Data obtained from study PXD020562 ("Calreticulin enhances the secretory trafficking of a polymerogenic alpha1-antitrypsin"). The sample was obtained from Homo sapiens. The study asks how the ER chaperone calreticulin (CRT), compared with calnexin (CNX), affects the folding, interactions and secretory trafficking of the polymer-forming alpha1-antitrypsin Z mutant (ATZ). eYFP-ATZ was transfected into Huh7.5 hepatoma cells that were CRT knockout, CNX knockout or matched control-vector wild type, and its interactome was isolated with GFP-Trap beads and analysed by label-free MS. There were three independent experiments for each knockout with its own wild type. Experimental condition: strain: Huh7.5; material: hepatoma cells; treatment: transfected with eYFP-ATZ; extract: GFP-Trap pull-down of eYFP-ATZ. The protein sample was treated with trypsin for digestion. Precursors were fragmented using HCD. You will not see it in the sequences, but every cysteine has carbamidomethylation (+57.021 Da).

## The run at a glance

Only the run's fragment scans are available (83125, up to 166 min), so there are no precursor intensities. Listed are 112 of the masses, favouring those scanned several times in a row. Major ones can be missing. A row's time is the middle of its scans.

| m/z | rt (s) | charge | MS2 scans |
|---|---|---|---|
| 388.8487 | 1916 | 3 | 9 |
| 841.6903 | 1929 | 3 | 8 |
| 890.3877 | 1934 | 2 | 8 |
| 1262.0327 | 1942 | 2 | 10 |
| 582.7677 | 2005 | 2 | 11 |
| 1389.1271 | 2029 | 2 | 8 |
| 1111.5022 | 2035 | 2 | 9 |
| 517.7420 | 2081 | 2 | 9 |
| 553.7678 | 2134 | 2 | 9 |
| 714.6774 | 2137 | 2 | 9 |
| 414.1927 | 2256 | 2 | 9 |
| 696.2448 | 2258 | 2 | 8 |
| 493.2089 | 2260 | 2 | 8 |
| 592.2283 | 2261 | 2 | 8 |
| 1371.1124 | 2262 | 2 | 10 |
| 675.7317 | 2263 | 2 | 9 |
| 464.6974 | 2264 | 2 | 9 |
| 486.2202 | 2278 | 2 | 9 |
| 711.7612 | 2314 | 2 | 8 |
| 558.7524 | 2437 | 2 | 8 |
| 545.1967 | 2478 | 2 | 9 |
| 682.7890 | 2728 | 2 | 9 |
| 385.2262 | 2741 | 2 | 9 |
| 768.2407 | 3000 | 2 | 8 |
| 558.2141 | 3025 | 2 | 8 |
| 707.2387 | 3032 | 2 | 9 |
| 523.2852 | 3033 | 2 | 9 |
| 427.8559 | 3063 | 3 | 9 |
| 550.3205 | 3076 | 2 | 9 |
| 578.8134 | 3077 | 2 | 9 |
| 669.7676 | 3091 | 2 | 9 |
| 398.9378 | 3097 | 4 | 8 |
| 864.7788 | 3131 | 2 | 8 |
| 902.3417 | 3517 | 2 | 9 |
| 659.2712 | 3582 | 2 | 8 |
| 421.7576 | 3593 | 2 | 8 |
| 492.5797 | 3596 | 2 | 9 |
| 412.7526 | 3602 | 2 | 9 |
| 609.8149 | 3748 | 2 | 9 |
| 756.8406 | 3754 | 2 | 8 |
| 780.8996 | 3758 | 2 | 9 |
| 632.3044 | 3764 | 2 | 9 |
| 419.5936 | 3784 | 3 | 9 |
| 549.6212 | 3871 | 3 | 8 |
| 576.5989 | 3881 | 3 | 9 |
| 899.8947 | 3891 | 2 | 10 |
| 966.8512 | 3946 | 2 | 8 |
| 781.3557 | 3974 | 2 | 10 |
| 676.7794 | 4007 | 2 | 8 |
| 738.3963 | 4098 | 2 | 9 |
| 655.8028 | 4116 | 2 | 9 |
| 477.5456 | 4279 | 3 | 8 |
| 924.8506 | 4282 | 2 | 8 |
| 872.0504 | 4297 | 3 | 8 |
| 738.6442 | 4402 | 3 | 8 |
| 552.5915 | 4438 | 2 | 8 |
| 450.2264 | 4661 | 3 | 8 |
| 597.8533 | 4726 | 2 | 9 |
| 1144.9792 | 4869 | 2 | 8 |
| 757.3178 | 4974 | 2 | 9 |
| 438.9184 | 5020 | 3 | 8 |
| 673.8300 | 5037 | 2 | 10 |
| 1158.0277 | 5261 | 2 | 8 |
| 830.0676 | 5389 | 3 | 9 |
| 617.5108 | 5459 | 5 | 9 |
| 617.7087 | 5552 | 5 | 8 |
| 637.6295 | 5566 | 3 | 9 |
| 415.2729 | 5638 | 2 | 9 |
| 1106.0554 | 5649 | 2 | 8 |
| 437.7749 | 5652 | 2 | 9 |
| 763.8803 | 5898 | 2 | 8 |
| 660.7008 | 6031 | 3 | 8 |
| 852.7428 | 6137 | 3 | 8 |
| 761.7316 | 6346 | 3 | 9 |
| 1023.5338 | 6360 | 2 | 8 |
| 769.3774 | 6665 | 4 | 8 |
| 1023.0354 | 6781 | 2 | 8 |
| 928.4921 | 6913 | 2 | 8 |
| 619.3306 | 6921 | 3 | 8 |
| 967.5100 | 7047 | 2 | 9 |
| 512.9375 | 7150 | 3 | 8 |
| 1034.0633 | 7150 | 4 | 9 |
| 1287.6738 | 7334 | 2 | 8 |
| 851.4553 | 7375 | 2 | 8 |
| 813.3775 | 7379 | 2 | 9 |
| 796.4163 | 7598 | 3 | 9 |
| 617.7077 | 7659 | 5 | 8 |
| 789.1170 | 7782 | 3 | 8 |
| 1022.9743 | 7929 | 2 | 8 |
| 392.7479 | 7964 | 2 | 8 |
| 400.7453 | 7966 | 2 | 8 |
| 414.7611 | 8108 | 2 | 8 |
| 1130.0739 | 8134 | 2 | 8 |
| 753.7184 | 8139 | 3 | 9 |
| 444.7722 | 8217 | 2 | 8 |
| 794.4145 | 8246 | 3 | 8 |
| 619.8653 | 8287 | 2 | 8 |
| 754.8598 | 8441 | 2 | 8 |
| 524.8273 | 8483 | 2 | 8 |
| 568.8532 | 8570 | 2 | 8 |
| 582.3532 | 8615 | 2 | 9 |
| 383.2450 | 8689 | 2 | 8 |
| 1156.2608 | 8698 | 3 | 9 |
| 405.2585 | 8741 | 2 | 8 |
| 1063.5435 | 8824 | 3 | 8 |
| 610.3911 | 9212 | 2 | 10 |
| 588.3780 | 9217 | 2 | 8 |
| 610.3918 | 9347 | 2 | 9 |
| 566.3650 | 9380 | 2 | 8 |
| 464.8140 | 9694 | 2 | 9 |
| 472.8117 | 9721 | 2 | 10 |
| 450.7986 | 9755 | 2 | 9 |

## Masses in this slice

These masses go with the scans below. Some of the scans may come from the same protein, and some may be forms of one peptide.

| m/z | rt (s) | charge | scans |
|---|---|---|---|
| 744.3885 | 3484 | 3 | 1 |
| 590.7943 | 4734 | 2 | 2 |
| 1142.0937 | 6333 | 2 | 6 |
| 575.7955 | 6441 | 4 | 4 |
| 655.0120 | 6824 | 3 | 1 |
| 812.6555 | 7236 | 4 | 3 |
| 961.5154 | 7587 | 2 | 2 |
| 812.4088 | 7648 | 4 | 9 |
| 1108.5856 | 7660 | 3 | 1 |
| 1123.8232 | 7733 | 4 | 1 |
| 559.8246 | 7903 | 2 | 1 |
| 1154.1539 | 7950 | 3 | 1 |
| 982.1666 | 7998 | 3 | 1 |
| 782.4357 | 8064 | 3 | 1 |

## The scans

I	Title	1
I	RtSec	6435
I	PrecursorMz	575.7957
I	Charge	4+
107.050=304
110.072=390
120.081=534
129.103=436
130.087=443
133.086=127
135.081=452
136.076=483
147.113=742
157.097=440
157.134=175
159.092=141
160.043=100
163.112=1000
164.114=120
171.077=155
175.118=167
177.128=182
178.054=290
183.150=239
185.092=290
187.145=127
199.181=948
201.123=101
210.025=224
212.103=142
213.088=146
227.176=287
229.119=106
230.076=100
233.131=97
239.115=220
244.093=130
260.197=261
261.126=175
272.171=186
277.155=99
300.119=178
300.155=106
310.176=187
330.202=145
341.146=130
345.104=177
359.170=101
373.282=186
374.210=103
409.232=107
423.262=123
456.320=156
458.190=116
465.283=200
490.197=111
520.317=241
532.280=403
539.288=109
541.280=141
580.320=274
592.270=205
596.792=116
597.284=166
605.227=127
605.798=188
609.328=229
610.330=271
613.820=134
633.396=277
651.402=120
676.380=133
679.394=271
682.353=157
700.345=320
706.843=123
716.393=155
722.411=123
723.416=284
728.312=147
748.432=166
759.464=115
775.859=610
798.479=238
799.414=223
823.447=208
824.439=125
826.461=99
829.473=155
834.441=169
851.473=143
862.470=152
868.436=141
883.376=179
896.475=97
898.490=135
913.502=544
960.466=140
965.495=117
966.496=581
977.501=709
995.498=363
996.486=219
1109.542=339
Assigned peaks: 147.113 y1 +K, 260.197 y2 +I, 373.282 y3 +L, 187.145 y3²⁺, 520.317 y4 +M(ox), 633.396 y5 +I, 748.432 y6 +D, 862.470 y7 +N, 977.501 y8 +D, 227.176 b2 +II, 465.283 b4 +TH, 676.380 b6 +PN, 823.447 b7 +F, 995.498 b9 +N(deam)G, 1109.542 b10 +N, 605.798 b11²⁺ +T, 129.103 y1-H2O, 130.087 y1-NH3, 456.320 y4-CH4SO, 798.479 y7-CH4SO, 913.502 y8-CH4SO, 960.466 y8-NH3, 596.792 b11-H2O²⁺, 597.284 b11-NH3²⁺, 199.181 a2, 345.104 DND internal, 359.170 PNF internal, 374.210 IM(ox)L internal, 458.190 LDND internal, 490.197 NDIM(ox) internal, 110.072 imm H, 120.081 imm F
Match: IITHPNFN(deam)GNTLDNDIM(ox)LIK, highly likely
From: Trypsin (P00761, Sus scrofa), a common contaminant

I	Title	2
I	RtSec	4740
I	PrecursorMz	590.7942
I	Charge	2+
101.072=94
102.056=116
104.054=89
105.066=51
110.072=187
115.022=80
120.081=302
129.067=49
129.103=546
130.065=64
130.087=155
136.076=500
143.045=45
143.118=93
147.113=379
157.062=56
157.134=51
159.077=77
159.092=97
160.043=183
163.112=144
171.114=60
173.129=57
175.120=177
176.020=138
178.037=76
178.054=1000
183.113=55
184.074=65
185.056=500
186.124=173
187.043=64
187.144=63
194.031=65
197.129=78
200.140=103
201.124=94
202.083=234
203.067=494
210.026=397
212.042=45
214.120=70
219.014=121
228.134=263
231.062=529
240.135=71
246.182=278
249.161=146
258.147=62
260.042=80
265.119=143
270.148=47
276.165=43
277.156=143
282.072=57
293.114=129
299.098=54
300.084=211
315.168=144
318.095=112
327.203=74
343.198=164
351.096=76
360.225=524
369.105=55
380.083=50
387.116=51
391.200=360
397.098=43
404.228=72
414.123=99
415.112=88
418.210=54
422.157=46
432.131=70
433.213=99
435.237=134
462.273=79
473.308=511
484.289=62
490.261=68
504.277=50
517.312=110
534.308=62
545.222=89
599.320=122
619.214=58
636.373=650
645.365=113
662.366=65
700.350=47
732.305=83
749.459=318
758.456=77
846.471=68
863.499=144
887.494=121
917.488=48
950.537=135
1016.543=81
Assigned peaks: 147.113 y1 +K, 246.182 y2 +V, 360.225 y3 +N, 473.308 y4 +I, 636.373 y5 +Y, 749.459 y6 +L, 863.499 y7 +N, 950.537 y8 +S, 231.062 b2 +DD, 318.095 b3 +S, 545.222 b5 +NL, 129.103 y1-H2O, 130.087 y1-NH3, 343.198 y3-NH3, 846.471 y7-NH3, 300.084 b3-H2O, 414.123 b4-H2O, 415.112 b4-NH3, 203.067 a2, 315.168 SNL internal, 327.203 INV internal, 391.200 NLY internal, 136.076 imm Y
Match: DDSNLYINVK, almost certain
From: C-1-tetrahydrofolate synthase, cytoplasmic (MTHFD1, P11586)

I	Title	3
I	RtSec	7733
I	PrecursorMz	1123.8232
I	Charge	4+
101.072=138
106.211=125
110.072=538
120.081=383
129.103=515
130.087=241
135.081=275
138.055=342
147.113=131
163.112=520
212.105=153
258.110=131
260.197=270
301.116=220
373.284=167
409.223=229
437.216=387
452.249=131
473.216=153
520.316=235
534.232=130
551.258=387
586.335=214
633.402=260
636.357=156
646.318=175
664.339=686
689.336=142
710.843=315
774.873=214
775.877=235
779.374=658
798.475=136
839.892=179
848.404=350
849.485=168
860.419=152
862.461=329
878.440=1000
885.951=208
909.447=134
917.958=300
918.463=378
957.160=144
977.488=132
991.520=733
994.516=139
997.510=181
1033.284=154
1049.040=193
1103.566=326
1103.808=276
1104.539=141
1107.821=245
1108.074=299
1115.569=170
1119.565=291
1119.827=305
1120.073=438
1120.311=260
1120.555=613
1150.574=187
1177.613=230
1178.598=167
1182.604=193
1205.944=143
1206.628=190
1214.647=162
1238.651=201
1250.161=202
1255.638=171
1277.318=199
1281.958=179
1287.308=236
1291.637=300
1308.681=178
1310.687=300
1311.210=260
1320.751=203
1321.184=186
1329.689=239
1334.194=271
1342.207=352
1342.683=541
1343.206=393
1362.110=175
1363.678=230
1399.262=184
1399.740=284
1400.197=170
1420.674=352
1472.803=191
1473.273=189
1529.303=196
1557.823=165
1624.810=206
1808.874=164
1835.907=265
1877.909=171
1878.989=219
Compared with scan 1, the neutral mass is about 2192.11 Da heavier. Recurring here: that scan's y1, y2, y3, y4, y5, y7 and y8.
Assigned peaks: 147.113 y1 +K, 260.197 y2 +I, 373.284 y3 +L, 520.316 y4 +M(ox), 633.402 y5 +I, 862.461 y7 +ND, 977.488 y8 +D, 1363.678 y12, 1624.810 y14 +FN, 1835.907 y16 +PN, 918.463 y16²⁺, 1150.574 y20²⁺, 1214.647 y21²⁺ +K, 1250.161 y22²⁺ +A, 1342.683 y24²⁺ +NA, 1238.651 y33³⁺, 437.216 b4, 551.258 b5 +N, 664.339 b6 +I, 779.374 b7 +D, 878.440 b8 +V, 991.520 b9 +L, 1120.555 b10 +E, 1291.637 b12 +GN, 646.318 b12²⁺, 1420.674 b13 +E, 710.843 b13²⁺, 774.873 b14²⁺ +Q, 848.404 b15²⁺ +F, 1808.874 b16 +I, 1287.308 b35³⁺, 129.103 y1-H2O, 130.087 y1-NH3, 798.475 y7-CH4SO, 909.447 y16-H2O²⁺, 1310.687 y24-CH4SO²⁺, 1334.194 y24-NH3²⁺, 534.232 b5-NH3, 860.419 b8-H2O, 839.892 b15-NH3²⁺, 409.223 a4, 1107.821 precursor-CH4SO⁴⁺, 1119.565 precursor-NH3⁴⁺, 212.105 PN internal, 258.110 EQ internal, 301.116 EGN internal, 473.216 PNFN internal, 101.072 imm Q, 110.072 imm H, 120.081 imm F, 1108.074 precursor-CH4SO⁴⁺ M+1
Match: LGEHNIDVLEGNEQFINAAKIITHPNFNGN(deam)TLDNDIM(ox)LIK, about even; else LGEHNIDVLEGNEQFINAAKIITHPNFN(deam)GNTLDNDIM(ox)LIK, less likely; else LGEHNIDVLEGNEQFINAAKIITHPNFNGNTLDNDIM(ox)LIK with an M+1 precursor, less likely; else LGEHNIDVLEGNEQFINAAKIITHPN(deam)FNGNTLDNDIM(ox)LIK, less likely
From: Trypsin (P00761, Sus scrofa), a common contaminant

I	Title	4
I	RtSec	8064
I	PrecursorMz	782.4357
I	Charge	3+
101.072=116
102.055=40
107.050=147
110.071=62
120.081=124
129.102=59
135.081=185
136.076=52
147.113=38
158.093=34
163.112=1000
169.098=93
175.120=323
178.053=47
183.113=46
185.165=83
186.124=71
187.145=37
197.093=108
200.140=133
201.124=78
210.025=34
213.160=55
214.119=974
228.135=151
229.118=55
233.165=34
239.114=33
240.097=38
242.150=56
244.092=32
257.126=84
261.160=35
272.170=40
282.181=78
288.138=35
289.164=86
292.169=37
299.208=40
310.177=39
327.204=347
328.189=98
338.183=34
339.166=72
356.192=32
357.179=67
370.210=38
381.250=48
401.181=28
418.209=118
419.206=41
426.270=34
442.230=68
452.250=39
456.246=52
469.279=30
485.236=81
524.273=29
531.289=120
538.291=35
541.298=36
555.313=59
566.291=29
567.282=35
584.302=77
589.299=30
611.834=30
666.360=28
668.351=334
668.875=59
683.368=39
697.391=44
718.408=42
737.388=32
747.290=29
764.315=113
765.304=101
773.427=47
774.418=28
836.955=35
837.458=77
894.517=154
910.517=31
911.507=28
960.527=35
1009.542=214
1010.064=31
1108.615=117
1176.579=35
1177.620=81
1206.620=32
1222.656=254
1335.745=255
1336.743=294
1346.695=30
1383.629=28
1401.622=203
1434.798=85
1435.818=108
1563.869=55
Assigned peaks: 175.120 y1 +R, 289.164 y2 +N, 418.209 y3 +E, 531.289 y4 +I, 668.351 y5 +H, 894.517 y7 +LI, 1009.542 y8 +D, 1108.615 y9 +V, 1222.656 y10 +N, 611.834 y10²⁺, 1335.745 y11 +I, 1434.798 y12 +V, 1563.869 y13 +Q(deam), 960.527 y16²⁺ +DLQ, 1010.064 y17²⁺ +V, 214.119 b2 +VN, 327.204 b3 +I, 426.270 b4 +V, 541.298 b5 +D, 1336.743 b12, 158.093 y1-NH3, 401.181 y3-NH3, 773.427 y13-H2O²⁺, 837.458 y14-H2O²⁺, 197.093 b2-NH3, 310.177 b3-NH3, 524.273 b5-NH3, 186.124 a2, 299.208 a3, 185.165 IV-CO internal, 200.140 NI-CO internal, 201.124 DL-CO internal, 213.160 IV internal, 228.135 NI internal, 229.118 DL internal, 242.150 LQ internal, 244.092 EN internal, 328.189 IVD internal, 357.179 DLQ internal, 442.230 NIVD internal, 456.246 VDLQ internal, 101.072 imm Q, 102.055 imm E, 110.071 imm H
Match: VNIVDLQQ(deam)VINVDLIHIENR, about even; else VNIVDLQ(deam)QVINVDLIHIENR, less likely; else VNIVDLQQVIN(deam)VDLIHIENR, less likely; else VNIVDLQQVINVDLIHIENR with an M+1 precursor, less likely
From: E3 UFM1-protein ligase 1 (UFL1, O94874), if the peptide is right

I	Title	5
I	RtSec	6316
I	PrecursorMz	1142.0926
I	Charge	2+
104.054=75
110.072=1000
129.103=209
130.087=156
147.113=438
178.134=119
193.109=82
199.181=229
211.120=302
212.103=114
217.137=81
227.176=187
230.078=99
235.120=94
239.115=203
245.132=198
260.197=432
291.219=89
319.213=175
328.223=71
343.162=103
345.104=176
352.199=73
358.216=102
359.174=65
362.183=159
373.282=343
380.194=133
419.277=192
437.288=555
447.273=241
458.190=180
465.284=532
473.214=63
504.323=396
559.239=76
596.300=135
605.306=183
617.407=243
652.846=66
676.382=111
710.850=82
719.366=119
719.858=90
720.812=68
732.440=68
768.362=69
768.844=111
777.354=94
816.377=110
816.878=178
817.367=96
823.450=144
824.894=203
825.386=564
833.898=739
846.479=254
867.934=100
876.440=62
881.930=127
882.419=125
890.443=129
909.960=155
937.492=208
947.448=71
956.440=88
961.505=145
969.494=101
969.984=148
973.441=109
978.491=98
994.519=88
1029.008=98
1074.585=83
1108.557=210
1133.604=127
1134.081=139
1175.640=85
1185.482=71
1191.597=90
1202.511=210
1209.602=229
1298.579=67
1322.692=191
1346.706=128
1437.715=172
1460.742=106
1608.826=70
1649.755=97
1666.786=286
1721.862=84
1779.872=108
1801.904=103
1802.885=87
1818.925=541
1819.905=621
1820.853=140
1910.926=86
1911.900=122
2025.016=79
Compared with scan 1, this peptide measures about 16.98 Da lighter. The peaks in common include that scan's b2, b4, b6, b7, y1, y2 and y3.
Assigned peaks: 147.113 y1 +K, 260.197 y2 +I, 373.282 y3 +L, 504.323 y4 +M, 617.407 y5 +I, 732.440 y6 +D, 846.479 y7 +N, 961.505 y8 +D, 1074.585 y9 +L, 1175.640 y10 +T, 1346.706 y12 +GN, 1460.742 y13 +N, 1721.862 y15 +NF, 1818.925 y16 +P, 909.960 y16²⁺, 978.491 y17²⁺ +H, 1029.008 y18²⁺ +T, 227.176 b2 +II, 328.223 b3 +T, 465.284 b4 +H, 676.382 b6 +PN, 823.450 b7 +F, 937.492 b8 +N, 994.519 b9 +G, 1108.557 b10 +N, 1209.602 b11 +T, 605.306 b11²⁺, 1322.692 b12 +L, 1437.715 b13 +D, 719.366 b13²⁺, 1666.786 b15 +ND, 833.898 b15²⁺, 1779.872 b16 +I, 890.443 b16²⁺, 1910.926 b17 +M, 129.103 y1-H2O, 130.087 y1-NH3, 969.984 y17-NH3²⁺, 447.273 b4-H2O, 1191.597 b11-H2O, 596.300 b11-H2O²⁺, 652.846 b12-H2O²⁺, 710.850 b13-NH3²⁺, 1649.755 b15-NH3, 824.894 b15-H2O²⁺, 825.386 b15-NH3²⁺, 881.930 b16-NH3²⁺, 947.448 b17-NH3²⁺, 199.181 a2, 437.288 a4, 211.120 TH-CO internal, 212.103 PN internal, 217.137 IM-CO internal, 230.078 DN internal, 235.120 HP internal, 239.115 TH internal, 245.132 IM internal, 343.162 LDN internal, 345.104 DND internal, 352.199 ITH internal, 358.216 IML internal, 359.174 PNF internal, 458.190 LDND internal, 473.214 PNFN internal, 104.054 imm M, 110.072 imm H
Match: IITHPNFNGNTLDNDIMLIK, almost certain
From: Trypsin (P00761, Sus scrofa), a common contaminant

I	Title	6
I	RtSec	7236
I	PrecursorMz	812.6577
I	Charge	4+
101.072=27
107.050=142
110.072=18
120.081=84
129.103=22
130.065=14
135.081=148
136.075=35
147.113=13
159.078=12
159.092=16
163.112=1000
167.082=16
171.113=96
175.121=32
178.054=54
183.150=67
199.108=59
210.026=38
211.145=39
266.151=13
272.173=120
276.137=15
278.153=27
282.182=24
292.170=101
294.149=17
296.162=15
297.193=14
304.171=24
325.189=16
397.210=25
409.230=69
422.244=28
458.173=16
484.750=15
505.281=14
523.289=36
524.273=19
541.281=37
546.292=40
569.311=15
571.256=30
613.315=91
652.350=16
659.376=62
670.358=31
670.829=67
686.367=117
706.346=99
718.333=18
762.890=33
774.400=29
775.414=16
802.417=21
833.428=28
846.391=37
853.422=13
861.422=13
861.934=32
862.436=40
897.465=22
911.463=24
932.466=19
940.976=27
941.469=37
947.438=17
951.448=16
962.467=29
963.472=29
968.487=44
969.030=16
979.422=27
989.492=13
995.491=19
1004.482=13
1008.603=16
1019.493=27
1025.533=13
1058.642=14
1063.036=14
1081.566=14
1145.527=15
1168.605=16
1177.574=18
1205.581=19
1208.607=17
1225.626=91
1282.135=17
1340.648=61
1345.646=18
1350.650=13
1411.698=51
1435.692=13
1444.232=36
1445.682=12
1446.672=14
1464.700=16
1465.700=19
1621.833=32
Assigned peaks: 175.121 y1 +R, 272.173 y2 +P, 409.230 y3 +H, 862.436 y14²⁺, 670.358 y16³⁺ +RE, 774.400 y20³⁺, 325.189 b4, 422.244 b5 +P, 853.422 y14-H2O²⁺, 1411.698 b27-NH3²⁺, 297.193 a4, 101.072 imm Q, 110.072 imm H, 136.075 imm Y
Match: PGGLPGSSCNLGAAREHMQAVTRNYITHPR, about even

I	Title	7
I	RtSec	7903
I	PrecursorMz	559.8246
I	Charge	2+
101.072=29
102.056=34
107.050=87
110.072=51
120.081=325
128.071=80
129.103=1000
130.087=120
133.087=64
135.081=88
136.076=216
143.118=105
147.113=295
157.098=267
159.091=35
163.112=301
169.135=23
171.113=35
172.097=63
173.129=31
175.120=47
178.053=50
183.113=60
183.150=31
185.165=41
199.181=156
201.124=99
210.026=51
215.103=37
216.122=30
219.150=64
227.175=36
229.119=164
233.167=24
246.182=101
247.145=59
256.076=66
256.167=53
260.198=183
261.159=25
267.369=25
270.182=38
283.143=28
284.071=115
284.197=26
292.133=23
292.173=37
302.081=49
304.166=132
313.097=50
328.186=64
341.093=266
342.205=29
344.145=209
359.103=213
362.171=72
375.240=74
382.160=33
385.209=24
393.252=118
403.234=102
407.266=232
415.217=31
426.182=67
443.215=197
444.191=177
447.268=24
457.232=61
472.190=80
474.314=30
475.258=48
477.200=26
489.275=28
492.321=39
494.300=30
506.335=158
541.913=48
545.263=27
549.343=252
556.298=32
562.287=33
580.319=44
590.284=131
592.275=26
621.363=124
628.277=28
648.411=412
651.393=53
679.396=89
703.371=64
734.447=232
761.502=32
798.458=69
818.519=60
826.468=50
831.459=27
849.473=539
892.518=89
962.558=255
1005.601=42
Assigned peaks: 147.113 y1 +K, 260.198 y2 +L, 407.266 y3 +F, 506.335 y4 +V, 621.363 y5 +D, 734.447 y6 +L, 849.473 y7 +D, 962.558 y8 +I, 157.098 b2 +GV, 270.182 b3 +I, 385.209 b4 +D, 130.087 y1-NH3, 831.459 y7-H2O, 129.103 a2, 328.186 VID internal, 342.205 IDL internal, 344.145 DLD internal, 362.171 DVF internal, 443.215 DLDV internal, 457.232 IDLD internal, 475.258 LDVF internal, 120.081 imm F
Match: GVIDLDVFLK, almost certain
From: Tumor susceptibility gene 101 protein (TSG101, Q99816)

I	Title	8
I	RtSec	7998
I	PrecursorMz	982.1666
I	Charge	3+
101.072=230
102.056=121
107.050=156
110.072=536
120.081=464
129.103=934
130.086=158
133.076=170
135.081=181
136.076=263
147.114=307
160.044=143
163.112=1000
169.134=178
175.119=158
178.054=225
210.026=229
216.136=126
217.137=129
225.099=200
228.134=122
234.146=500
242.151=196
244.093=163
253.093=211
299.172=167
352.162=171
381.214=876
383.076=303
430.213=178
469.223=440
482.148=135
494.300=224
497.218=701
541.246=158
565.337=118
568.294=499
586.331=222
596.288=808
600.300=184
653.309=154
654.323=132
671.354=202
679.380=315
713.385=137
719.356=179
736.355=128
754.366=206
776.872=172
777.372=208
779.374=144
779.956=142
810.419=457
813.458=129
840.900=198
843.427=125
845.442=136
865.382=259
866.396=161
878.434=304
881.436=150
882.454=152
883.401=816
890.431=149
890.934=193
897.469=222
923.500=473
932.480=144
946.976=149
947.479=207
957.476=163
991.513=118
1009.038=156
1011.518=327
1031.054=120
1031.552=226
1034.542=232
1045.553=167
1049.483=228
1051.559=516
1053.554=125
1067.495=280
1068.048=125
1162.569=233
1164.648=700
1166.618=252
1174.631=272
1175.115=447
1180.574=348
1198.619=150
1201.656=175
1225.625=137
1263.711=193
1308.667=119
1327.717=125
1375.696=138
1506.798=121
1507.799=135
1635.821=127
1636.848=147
Assigned peaks: 147.114 y1 +K, 234.146 y2 +S, 381.214 y3 +F, 494.300 y4 +I, 565.337 y5 +A, 679.380 y6 +N, 810.419 y7 +M, 923.500 y8 +L, 1051.559 y9 +Q, 1164.648 y10 +I, 1263.711 y11 +V, 1506.798 y13 +DQ, 1635.821 y14 +E, 1031.054 y18²⁺, 1174.631 y21²⁺ +GTE, 497.218 b4, 596.288 b5 +V, 653.309 b6 +G, 754.366 b7 +T, 883.401 b8 +E, 1067.495 b10 +PS, 1180.574 b11 +I, 1308.667 b12 +K, 719.356 b13²⁺ +E, 776.872 b14²⁺ +D, 840.900 b15²⁺ +Q, 890.431 b16²⁺ +V, 946.976 b17²⁺ +I, 1225.625 b22²⁺, 129.103 y1-H2O, 130.086 y1-NH3, 216.136 y2-H2O, 1034.542 y9-NH3, 736.355 b7-H2O, 865.382 b8-H2O, 1049.483 b10-H2O, 1162.569 b11-H2O, 881.436 b16-H2O²⁺, 217.137 a2, 469.223 a4, 568.294 a5, 225.099 DH-CO internal, 228.134 QV internal, 242.151 IQ internal, 244.093 DQ internal, 253.093 DH internal, 299.172 NAI internal, 352.162 DHV internal, 430.213 LMNA internal, 101.072 imm Q, 102.056 imm E, 110.072 imm H, 120.081 imm F, 777.372 b14²⁺ M+1, 890.934 b16²⁺ M+1, 947.479 b17²⁺ M+1, 1031.552 y18²⁺ M+1, 1507.799 y13 M+1
Match: LMDHVGTEPSIKEDQVIQLMNAIFSK with an M+1 precursor, more likely than not; else LMDHVGTEPSIKEDQ(deam)VIQLMNAIFSK, less likely
The 1 Da shift has two readings: isotope or deamidation.
From: Dolichyl-diphosphooligosaccharide--protein glycosyltransferase subunit 2 (RPN2, P04844)

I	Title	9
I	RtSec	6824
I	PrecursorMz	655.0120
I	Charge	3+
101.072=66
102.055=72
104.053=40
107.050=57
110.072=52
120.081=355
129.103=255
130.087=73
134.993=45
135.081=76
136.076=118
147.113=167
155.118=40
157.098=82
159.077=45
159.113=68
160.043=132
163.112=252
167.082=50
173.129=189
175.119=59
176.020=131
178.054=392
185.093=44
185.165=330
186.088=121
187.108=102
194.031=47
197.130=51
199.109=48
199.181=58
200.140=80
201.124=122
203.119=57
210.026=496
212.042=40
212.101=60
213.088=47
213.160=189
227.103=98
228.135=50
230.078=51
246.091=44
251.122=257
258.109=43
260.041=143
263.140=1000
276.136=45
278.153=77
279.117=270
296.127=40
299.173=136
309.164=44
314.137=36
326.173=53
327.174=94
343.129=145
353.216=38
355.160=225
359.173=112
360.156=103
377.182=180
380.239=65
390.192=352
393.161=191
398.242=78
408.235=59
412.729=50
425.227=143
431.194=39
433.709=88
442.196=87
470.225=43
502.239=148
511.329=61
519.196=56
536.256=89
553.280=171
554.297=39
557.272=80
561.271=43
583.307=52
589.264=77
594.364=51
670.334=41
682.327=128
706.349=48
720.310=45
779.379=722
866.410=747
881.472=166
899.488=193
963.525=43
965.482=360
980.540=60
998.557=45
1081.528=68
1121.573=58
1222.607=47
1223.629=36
Assigned peaks: 147.113 y1 +K, 278.153 y2 +M, 425.227 y3 +F, 553.280 y4 +Q, 682.327 y5 +E, 779.379 y6 +P, 390.192 y6²⁺, 866.410 y7 +S, 433.709 y7²⁺, 965.482 y8 +V, 1121.573 y10 +GV, 1222.607 y11 +T, 213.160 b2 +VL, 398.242 b4 +GQ, 511.329 b5 +L, 899.488 b9, 998.557 b10 +V, 129.103 y1-H2O, 130.087 y1-NH3, 536.256 y4-NH3, 594.364 b6-H2O, 881.472 b9-H2O, 980.540 b10-H2O, 185.165 a2, 296.127 SPE-H2O internal, 299.173 LGQ internal, 314.137 SPE internal, 355.160 PEQ internal, 442.196 SPEQ internal, 101.072 imm Q, 102.055 imm E, 104.053 imm M, 120.081 imm F
Match: VLGQLTETGVVSPEQFMK, almost certain
From: Glucosamine 6-phosphate N-acetyltransferase (GNPNAT1, Q96EK6)

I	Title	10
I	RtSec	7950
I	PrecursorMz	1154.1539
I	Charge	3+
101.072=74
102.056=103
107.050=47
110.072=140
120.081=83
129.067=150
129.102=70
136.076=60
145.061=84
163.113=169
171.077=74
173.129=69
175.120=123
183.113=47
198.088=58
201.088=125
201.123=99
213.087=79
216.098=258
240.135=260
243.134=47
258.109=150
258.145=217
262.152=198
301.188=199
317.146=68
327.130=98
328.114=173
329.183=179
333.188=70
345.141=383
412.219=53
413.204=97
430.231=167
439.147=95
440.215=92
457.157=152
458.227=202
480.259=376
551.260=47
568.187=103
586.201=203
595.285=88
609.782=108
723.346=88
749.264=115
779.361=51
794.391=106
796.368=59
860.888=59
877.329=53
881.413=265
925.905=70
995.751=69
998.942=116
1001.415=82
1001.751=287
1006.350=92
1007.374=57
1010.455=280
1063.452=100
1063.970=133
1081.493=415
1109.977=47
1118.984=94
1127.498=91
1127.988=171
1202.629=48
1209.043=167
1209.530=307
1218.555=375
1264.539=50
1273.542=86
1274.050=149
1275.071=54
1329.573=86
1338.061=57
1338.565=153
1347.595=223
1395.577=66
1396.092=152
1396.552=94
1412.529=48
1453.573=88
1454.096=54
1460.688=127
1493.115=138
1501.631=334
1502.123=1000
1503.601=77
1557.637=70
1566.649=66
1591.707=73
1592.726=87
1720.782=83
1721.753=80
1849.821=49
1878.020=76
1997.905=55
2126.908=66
Assigned peaks: 175.120 y1 +R, 262.152 y2 +S, 333.188 y3 +A, 480.259 y4 +F, 595.285 y5 +D, 723.346 y6 +Q, 794.391 y7 +A, 881.413 y8 +S, 1010.455 y9 +E, 1081.493 y10 +A, 1218.555 y11 +H, 609.782 y11²⁺, 1347.595 y12 +E, 1460.688 y13 +L, 1591.707 y14 +M, 796.368 y14²⁺, 1720.782 y15 +E, 860.888 y15²⁺, 1849.821 y16 +E, 998.942 y17²⁺ +F, 1063.452 y18²⁺ +E, 1127.498 y19²⁺ +Q, 1209.043 y20²⁺ +Y, 1273.542 y21²⁺ +E, 1338.061 y22²⁺ +E, 1395.577 y23²⁺ +D, 1501.631 y25²⁺ +PD, 201.123 b2 +LS, 258.145 b3 +G, 329.183 b4 +A, 458.227 b5 +E, 1329.573 y12-H2O, 1118.984 y19-NH3²⁺, 1264.539 y21-H2O²⁺, 1493.115 y25-NH3²⁺, 1557.637 y26-NH3²⁺, 183.113 b2-H2O, 240.135 b3-H2O, 440.215 b5-H2O, 173.129 a2, 301.188 a4, 430.231 a5, 129.067 GA internal, 145.061 SG internal, 198.088 SGA-H2O internal, 201.088 AE internal, 213.087 PD internal, 216.098 SGA internal, 243.134 LE internal, 258.109 QE internal, 328.114 PDD internal, 345.141 SGAE internal, 457.157 EPDD internal, 586.201 PDDEE internal, 749.264 PDDEEY internal, 101.072 imm Q, 102.056 imm E, 110.072 imm H, 120.081 imm F, 136.076 imm Y, 1274.050 y21²⁺ M+1, 1338.565 y22²⁺ M+1, 1502.123 y25²⁺ M+1
Match: LSGAEPDDEEYQEFEEMLEHAESAQDFASR with an M+1 precursor, about even; else LSGAEPDDEEYQ(deam)EFEEMLEHAESAQDFASR, less likely
The 1 Da shift has two readings: isotope or deamidation.
From: Vacuole membrane protein 1 (VMP1, Q96GC9)

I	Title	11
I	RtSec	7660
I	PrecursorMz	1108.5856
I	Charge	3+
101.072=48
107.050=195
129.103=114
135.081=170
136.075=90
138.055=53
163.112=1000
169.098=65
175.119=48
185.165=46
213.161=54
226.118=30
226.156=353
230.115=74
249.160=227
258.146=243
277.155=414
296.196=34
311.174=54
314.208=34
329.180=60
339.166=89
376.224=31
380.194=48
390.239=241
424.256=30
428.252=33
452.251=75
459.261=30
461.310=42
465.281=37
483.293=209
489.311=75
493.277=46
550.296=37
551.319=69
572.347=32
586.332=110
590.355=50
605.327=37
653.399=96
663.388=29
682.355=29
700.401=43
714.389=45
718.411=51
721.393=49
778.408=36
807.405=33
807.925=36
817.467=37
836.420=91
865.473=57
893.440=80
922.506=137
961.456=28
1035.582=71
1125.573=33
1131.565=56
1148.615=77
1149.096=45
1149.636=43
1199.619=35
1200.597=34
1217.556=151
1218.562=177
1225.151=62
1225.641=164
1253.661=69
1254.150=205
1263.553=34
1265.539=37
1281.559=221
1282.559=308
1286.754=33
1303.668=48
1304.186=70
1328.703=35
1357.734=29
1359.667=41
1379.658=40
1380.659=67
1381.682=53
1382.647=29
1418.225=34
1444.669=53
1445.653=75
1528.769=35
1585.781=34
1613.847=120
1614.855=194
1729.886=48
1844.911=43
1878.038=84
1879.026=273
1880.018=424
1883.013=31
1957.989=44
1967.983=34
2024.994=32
Assigned peaks: -
Match: unknown

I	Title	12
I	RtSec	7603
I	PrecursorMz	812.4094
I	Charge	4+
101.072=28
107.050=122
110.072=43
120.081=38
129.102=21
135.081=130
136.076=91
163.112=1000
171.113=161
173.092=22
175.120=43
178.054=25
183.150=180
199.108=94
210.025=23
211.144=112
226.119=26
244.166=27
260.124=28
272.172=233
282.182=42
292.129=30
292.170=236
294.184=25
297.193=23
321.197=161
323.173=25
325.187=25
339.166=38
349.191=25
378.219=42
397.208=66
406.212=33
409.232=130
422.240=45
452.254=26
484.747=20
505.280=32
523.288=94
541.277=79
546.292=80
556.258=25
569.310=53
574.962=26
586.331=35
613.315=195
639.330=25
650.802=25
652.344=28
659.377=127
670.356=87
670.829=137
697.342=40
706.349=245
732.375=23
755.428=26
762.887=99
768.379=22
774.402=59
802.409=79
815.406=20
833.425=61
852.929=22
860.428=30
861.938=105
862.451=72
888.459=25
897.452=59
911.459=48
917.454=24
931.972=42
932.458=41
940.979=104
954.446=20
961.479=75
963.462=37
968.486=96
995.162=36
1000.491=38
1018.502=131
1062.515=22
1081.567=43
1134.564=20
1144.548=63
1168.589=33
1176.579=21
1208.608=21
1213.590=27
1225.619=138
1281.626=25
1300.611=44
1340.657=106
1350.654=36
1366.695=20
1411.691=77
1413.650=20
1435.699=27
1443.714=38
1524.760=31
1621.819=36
Assigned peaks: 397.208 y3 +YSK, 199.108 y3²⁺, 1081.567 y11, 541.277 y11²⁺, 1168.589 y12 +S, 1340.657 y14 +TA, 670.829 y14²⁺, 1524.760 y16 +SP, 762.887 y16²⁺, 861.938 b15²⁺, 129.102 y1-H2O, 833.425 y8-NH3, 852.929 b15-H2O²⁺, 136.076 imm Y
Match: NNKEPIIEDILNLESSPTASGSSVSPGLYSK, about even
From: Fermitin family homolog 1 (FERMT1, Q9BQL6), if the peptide is right

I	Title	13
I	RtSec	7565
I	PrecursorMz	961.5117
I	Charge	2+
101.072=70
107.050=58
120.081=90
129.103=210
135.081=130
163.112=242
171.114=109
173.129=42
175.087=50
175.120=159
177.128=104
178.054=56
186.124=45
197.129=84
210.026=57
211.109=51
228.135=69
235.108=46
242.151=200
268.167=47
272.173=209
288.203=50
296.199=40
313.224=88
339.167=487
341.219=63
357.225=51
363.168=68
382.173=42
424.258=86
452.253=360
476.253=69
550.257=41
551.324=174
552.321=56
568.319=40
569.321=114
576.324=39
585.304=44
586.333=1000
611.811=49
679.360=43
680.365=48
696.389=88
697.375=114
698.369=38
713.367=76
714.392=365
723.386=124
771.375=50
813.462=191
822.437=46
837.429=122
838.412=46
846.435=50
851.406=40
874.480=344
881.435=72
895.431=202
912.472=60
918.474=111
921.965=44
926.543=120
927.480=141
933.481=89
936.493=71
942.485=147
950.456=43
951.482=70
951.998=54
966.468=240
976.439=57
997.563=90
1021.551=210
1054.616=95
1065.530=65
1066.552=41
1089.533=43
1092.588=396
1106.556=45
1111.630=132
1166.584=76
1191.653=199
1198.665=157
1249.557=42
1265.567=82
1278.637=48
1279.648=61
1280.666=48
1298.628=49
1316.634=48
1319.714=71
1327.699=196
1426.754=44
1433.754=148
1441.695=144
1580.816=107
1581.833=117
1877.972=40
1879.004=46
Assigned peaks: 175.120 y1 +R, 272.173 y2 +P, 874.480 y7, 1021.551 y8 +F, 1092.588 y9 +A, 1191.653 y10 +V, 1319.714 y11 +Q, 1433.754 y12 +N, 1580.816 y13 +F, 171.114 b2 +LG, 242.151 b3 +A, 341.219 b4 +V, 585.304 b6-NH3, 713.367 b7-NH3, 313.224 a4, 228.135 GAV internal, 101.072 imm Q, 120.081 imm F, 1581.833 y13 M+1
Match: LGAVFNQVAFPLQYTPR with an M+1 precursor, more likely than not; else LGAVFN(deam)QVAFPLQYTPR, less likely
The 1 Da shift has two readings: isotope or deamidation.
From: Splicing factor 3B subunit 3 (SF3B3, Q15393)

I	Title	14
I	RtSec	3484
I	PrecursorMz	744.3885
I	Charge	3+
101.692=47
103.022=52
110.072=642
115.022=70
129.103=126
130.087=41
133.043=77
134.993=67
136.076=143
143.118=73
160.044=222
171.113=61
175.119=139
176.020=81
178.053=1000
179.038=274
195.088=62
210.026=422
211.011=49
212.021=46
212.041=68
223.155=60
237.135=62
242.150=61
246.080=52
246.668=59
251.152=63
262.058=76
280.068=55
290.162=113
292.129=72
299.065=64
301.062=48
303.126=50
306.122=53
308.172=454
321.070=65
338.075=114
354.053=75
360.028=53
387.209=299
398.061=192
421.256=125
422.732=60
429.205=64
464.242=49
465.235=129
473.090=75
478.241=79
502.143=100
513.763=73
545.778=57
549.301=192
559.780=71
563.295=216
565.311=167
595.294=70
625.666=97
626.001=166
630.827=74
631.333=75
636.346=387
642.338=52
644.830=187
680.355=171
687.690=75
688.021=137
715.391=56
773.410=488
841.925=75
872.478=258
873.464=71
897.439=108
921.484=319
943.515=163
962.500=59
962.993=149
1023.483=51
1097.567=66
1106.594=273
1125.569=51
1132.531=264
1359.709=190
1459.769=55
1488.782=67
Assigned peaks: 175.119 y1 +R, 565.311 y4 +VYQ, 636.346 y5 +A, 773.410 y6 +H, 387.209 y6²⁺, 872.478 y7 +V, 943.515 y8 +A, 1106.594 y9 +Y, 1359.709 y12 +GPV, 1488.782 y13 +E, 841.925 y15²⁺ +GH, 962.500 y17²⁺ +LQ, 687.690 y18³⁺ +H, 171.113 b2 +AV, 308.172 b3 +H, 421.256 b4 +L, 465.235 b9²⁺, 513.763 b10²⁺ +P, 1125.569 b11 +V, 563.295 b11²⁺, 644.830 b12²⁺ +Y, 680.355 b13²⁺ +A, 897.439 y16-NH3²⁺, 290.162 b3-H2O, 143.118 a2, 195.088 GH internal, 223.155 HL-CO internal, 237.135 VH internal, 242.150 LQ internal, 251.152 HL internal, 292.129 YQ internal, 110.072 imm H, 136.076 imm Y, 688.021 y18³⁺ M+1
Match: AVHLQGHEGPVYAVHAVYQR, almost certain
From: Elongator complex protein 2 (ELP2, Q6IA86)

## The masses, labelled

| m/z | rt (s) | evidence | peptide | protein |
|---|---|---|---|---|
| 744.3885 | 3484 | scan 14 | AVHLQGHEGPVYAVHAVYQR | ELP2 |
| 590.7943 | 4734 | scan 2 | DDSNLYINVK | MTHFD1 |
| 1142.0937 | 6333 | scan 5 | IITHPNFNGNTLDNDIMLIK | Trypsin (P00761) of Sus scrofa, a contaminant |
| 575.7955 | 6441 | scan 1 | IITHPNFN(deam)GNTLDNDIM(ox)LIK | Trypsin (P00761) of Sus scrofa, a contaminant |
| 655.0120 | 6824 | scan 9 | VLGQLTETGVVSPEQFMK | GNPNAT1 |
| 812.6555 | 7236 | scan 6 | PGGLPGSSCNLGAAREHMQAVTRNYITHPR (uncertain) | - |
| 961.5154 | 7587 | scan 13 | LGAVFNQVAFPLQYTPR with an M+1 precursor (uncertain) | SF3B3 |
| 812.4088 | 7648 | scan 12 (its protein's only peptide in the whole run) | NNKEPIIEDILNLESSPTASGSSVSPGLYSK (uncertain) | FERMT1, if the peptide is right (rests on one peptide) |
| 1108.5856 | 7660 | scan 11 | unknown | - |
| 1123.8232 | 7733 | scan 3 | LGEHNIDVLEGNEQFINAAKIITHPNFNGN(deam)TLDNDIM(ox)LIK (modification uncertain) | Trypsin (P00761) of Sus scrofa, a contaminant |
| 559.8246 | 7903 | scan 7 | GVIDLDVFLK | TSG101 |
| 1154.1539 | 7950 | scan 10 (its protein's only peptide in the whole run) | LSGAEPDDEEYQEFEEMLEHAESAQDFASR with an M+1 precursor (uncertain) | VMP1 (rests on one peptide) |
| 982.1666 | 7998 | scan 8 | LMDHVGTEPSIKEDQVIQLMNAIFSK with an M+1 precursor (uncertain) | RPN2 |
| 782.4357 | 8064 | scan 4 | VNIVDLQQ(deam)VINVDLIHIENR (uncertain) | UFL1, if the peptide is right |

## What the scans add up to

- Scans 1, 3 and 5: 2 peptides of Trypsin (P00761, Sus scrofa), a common contaminant. These scans cover residues 58-97 of its 231 residues.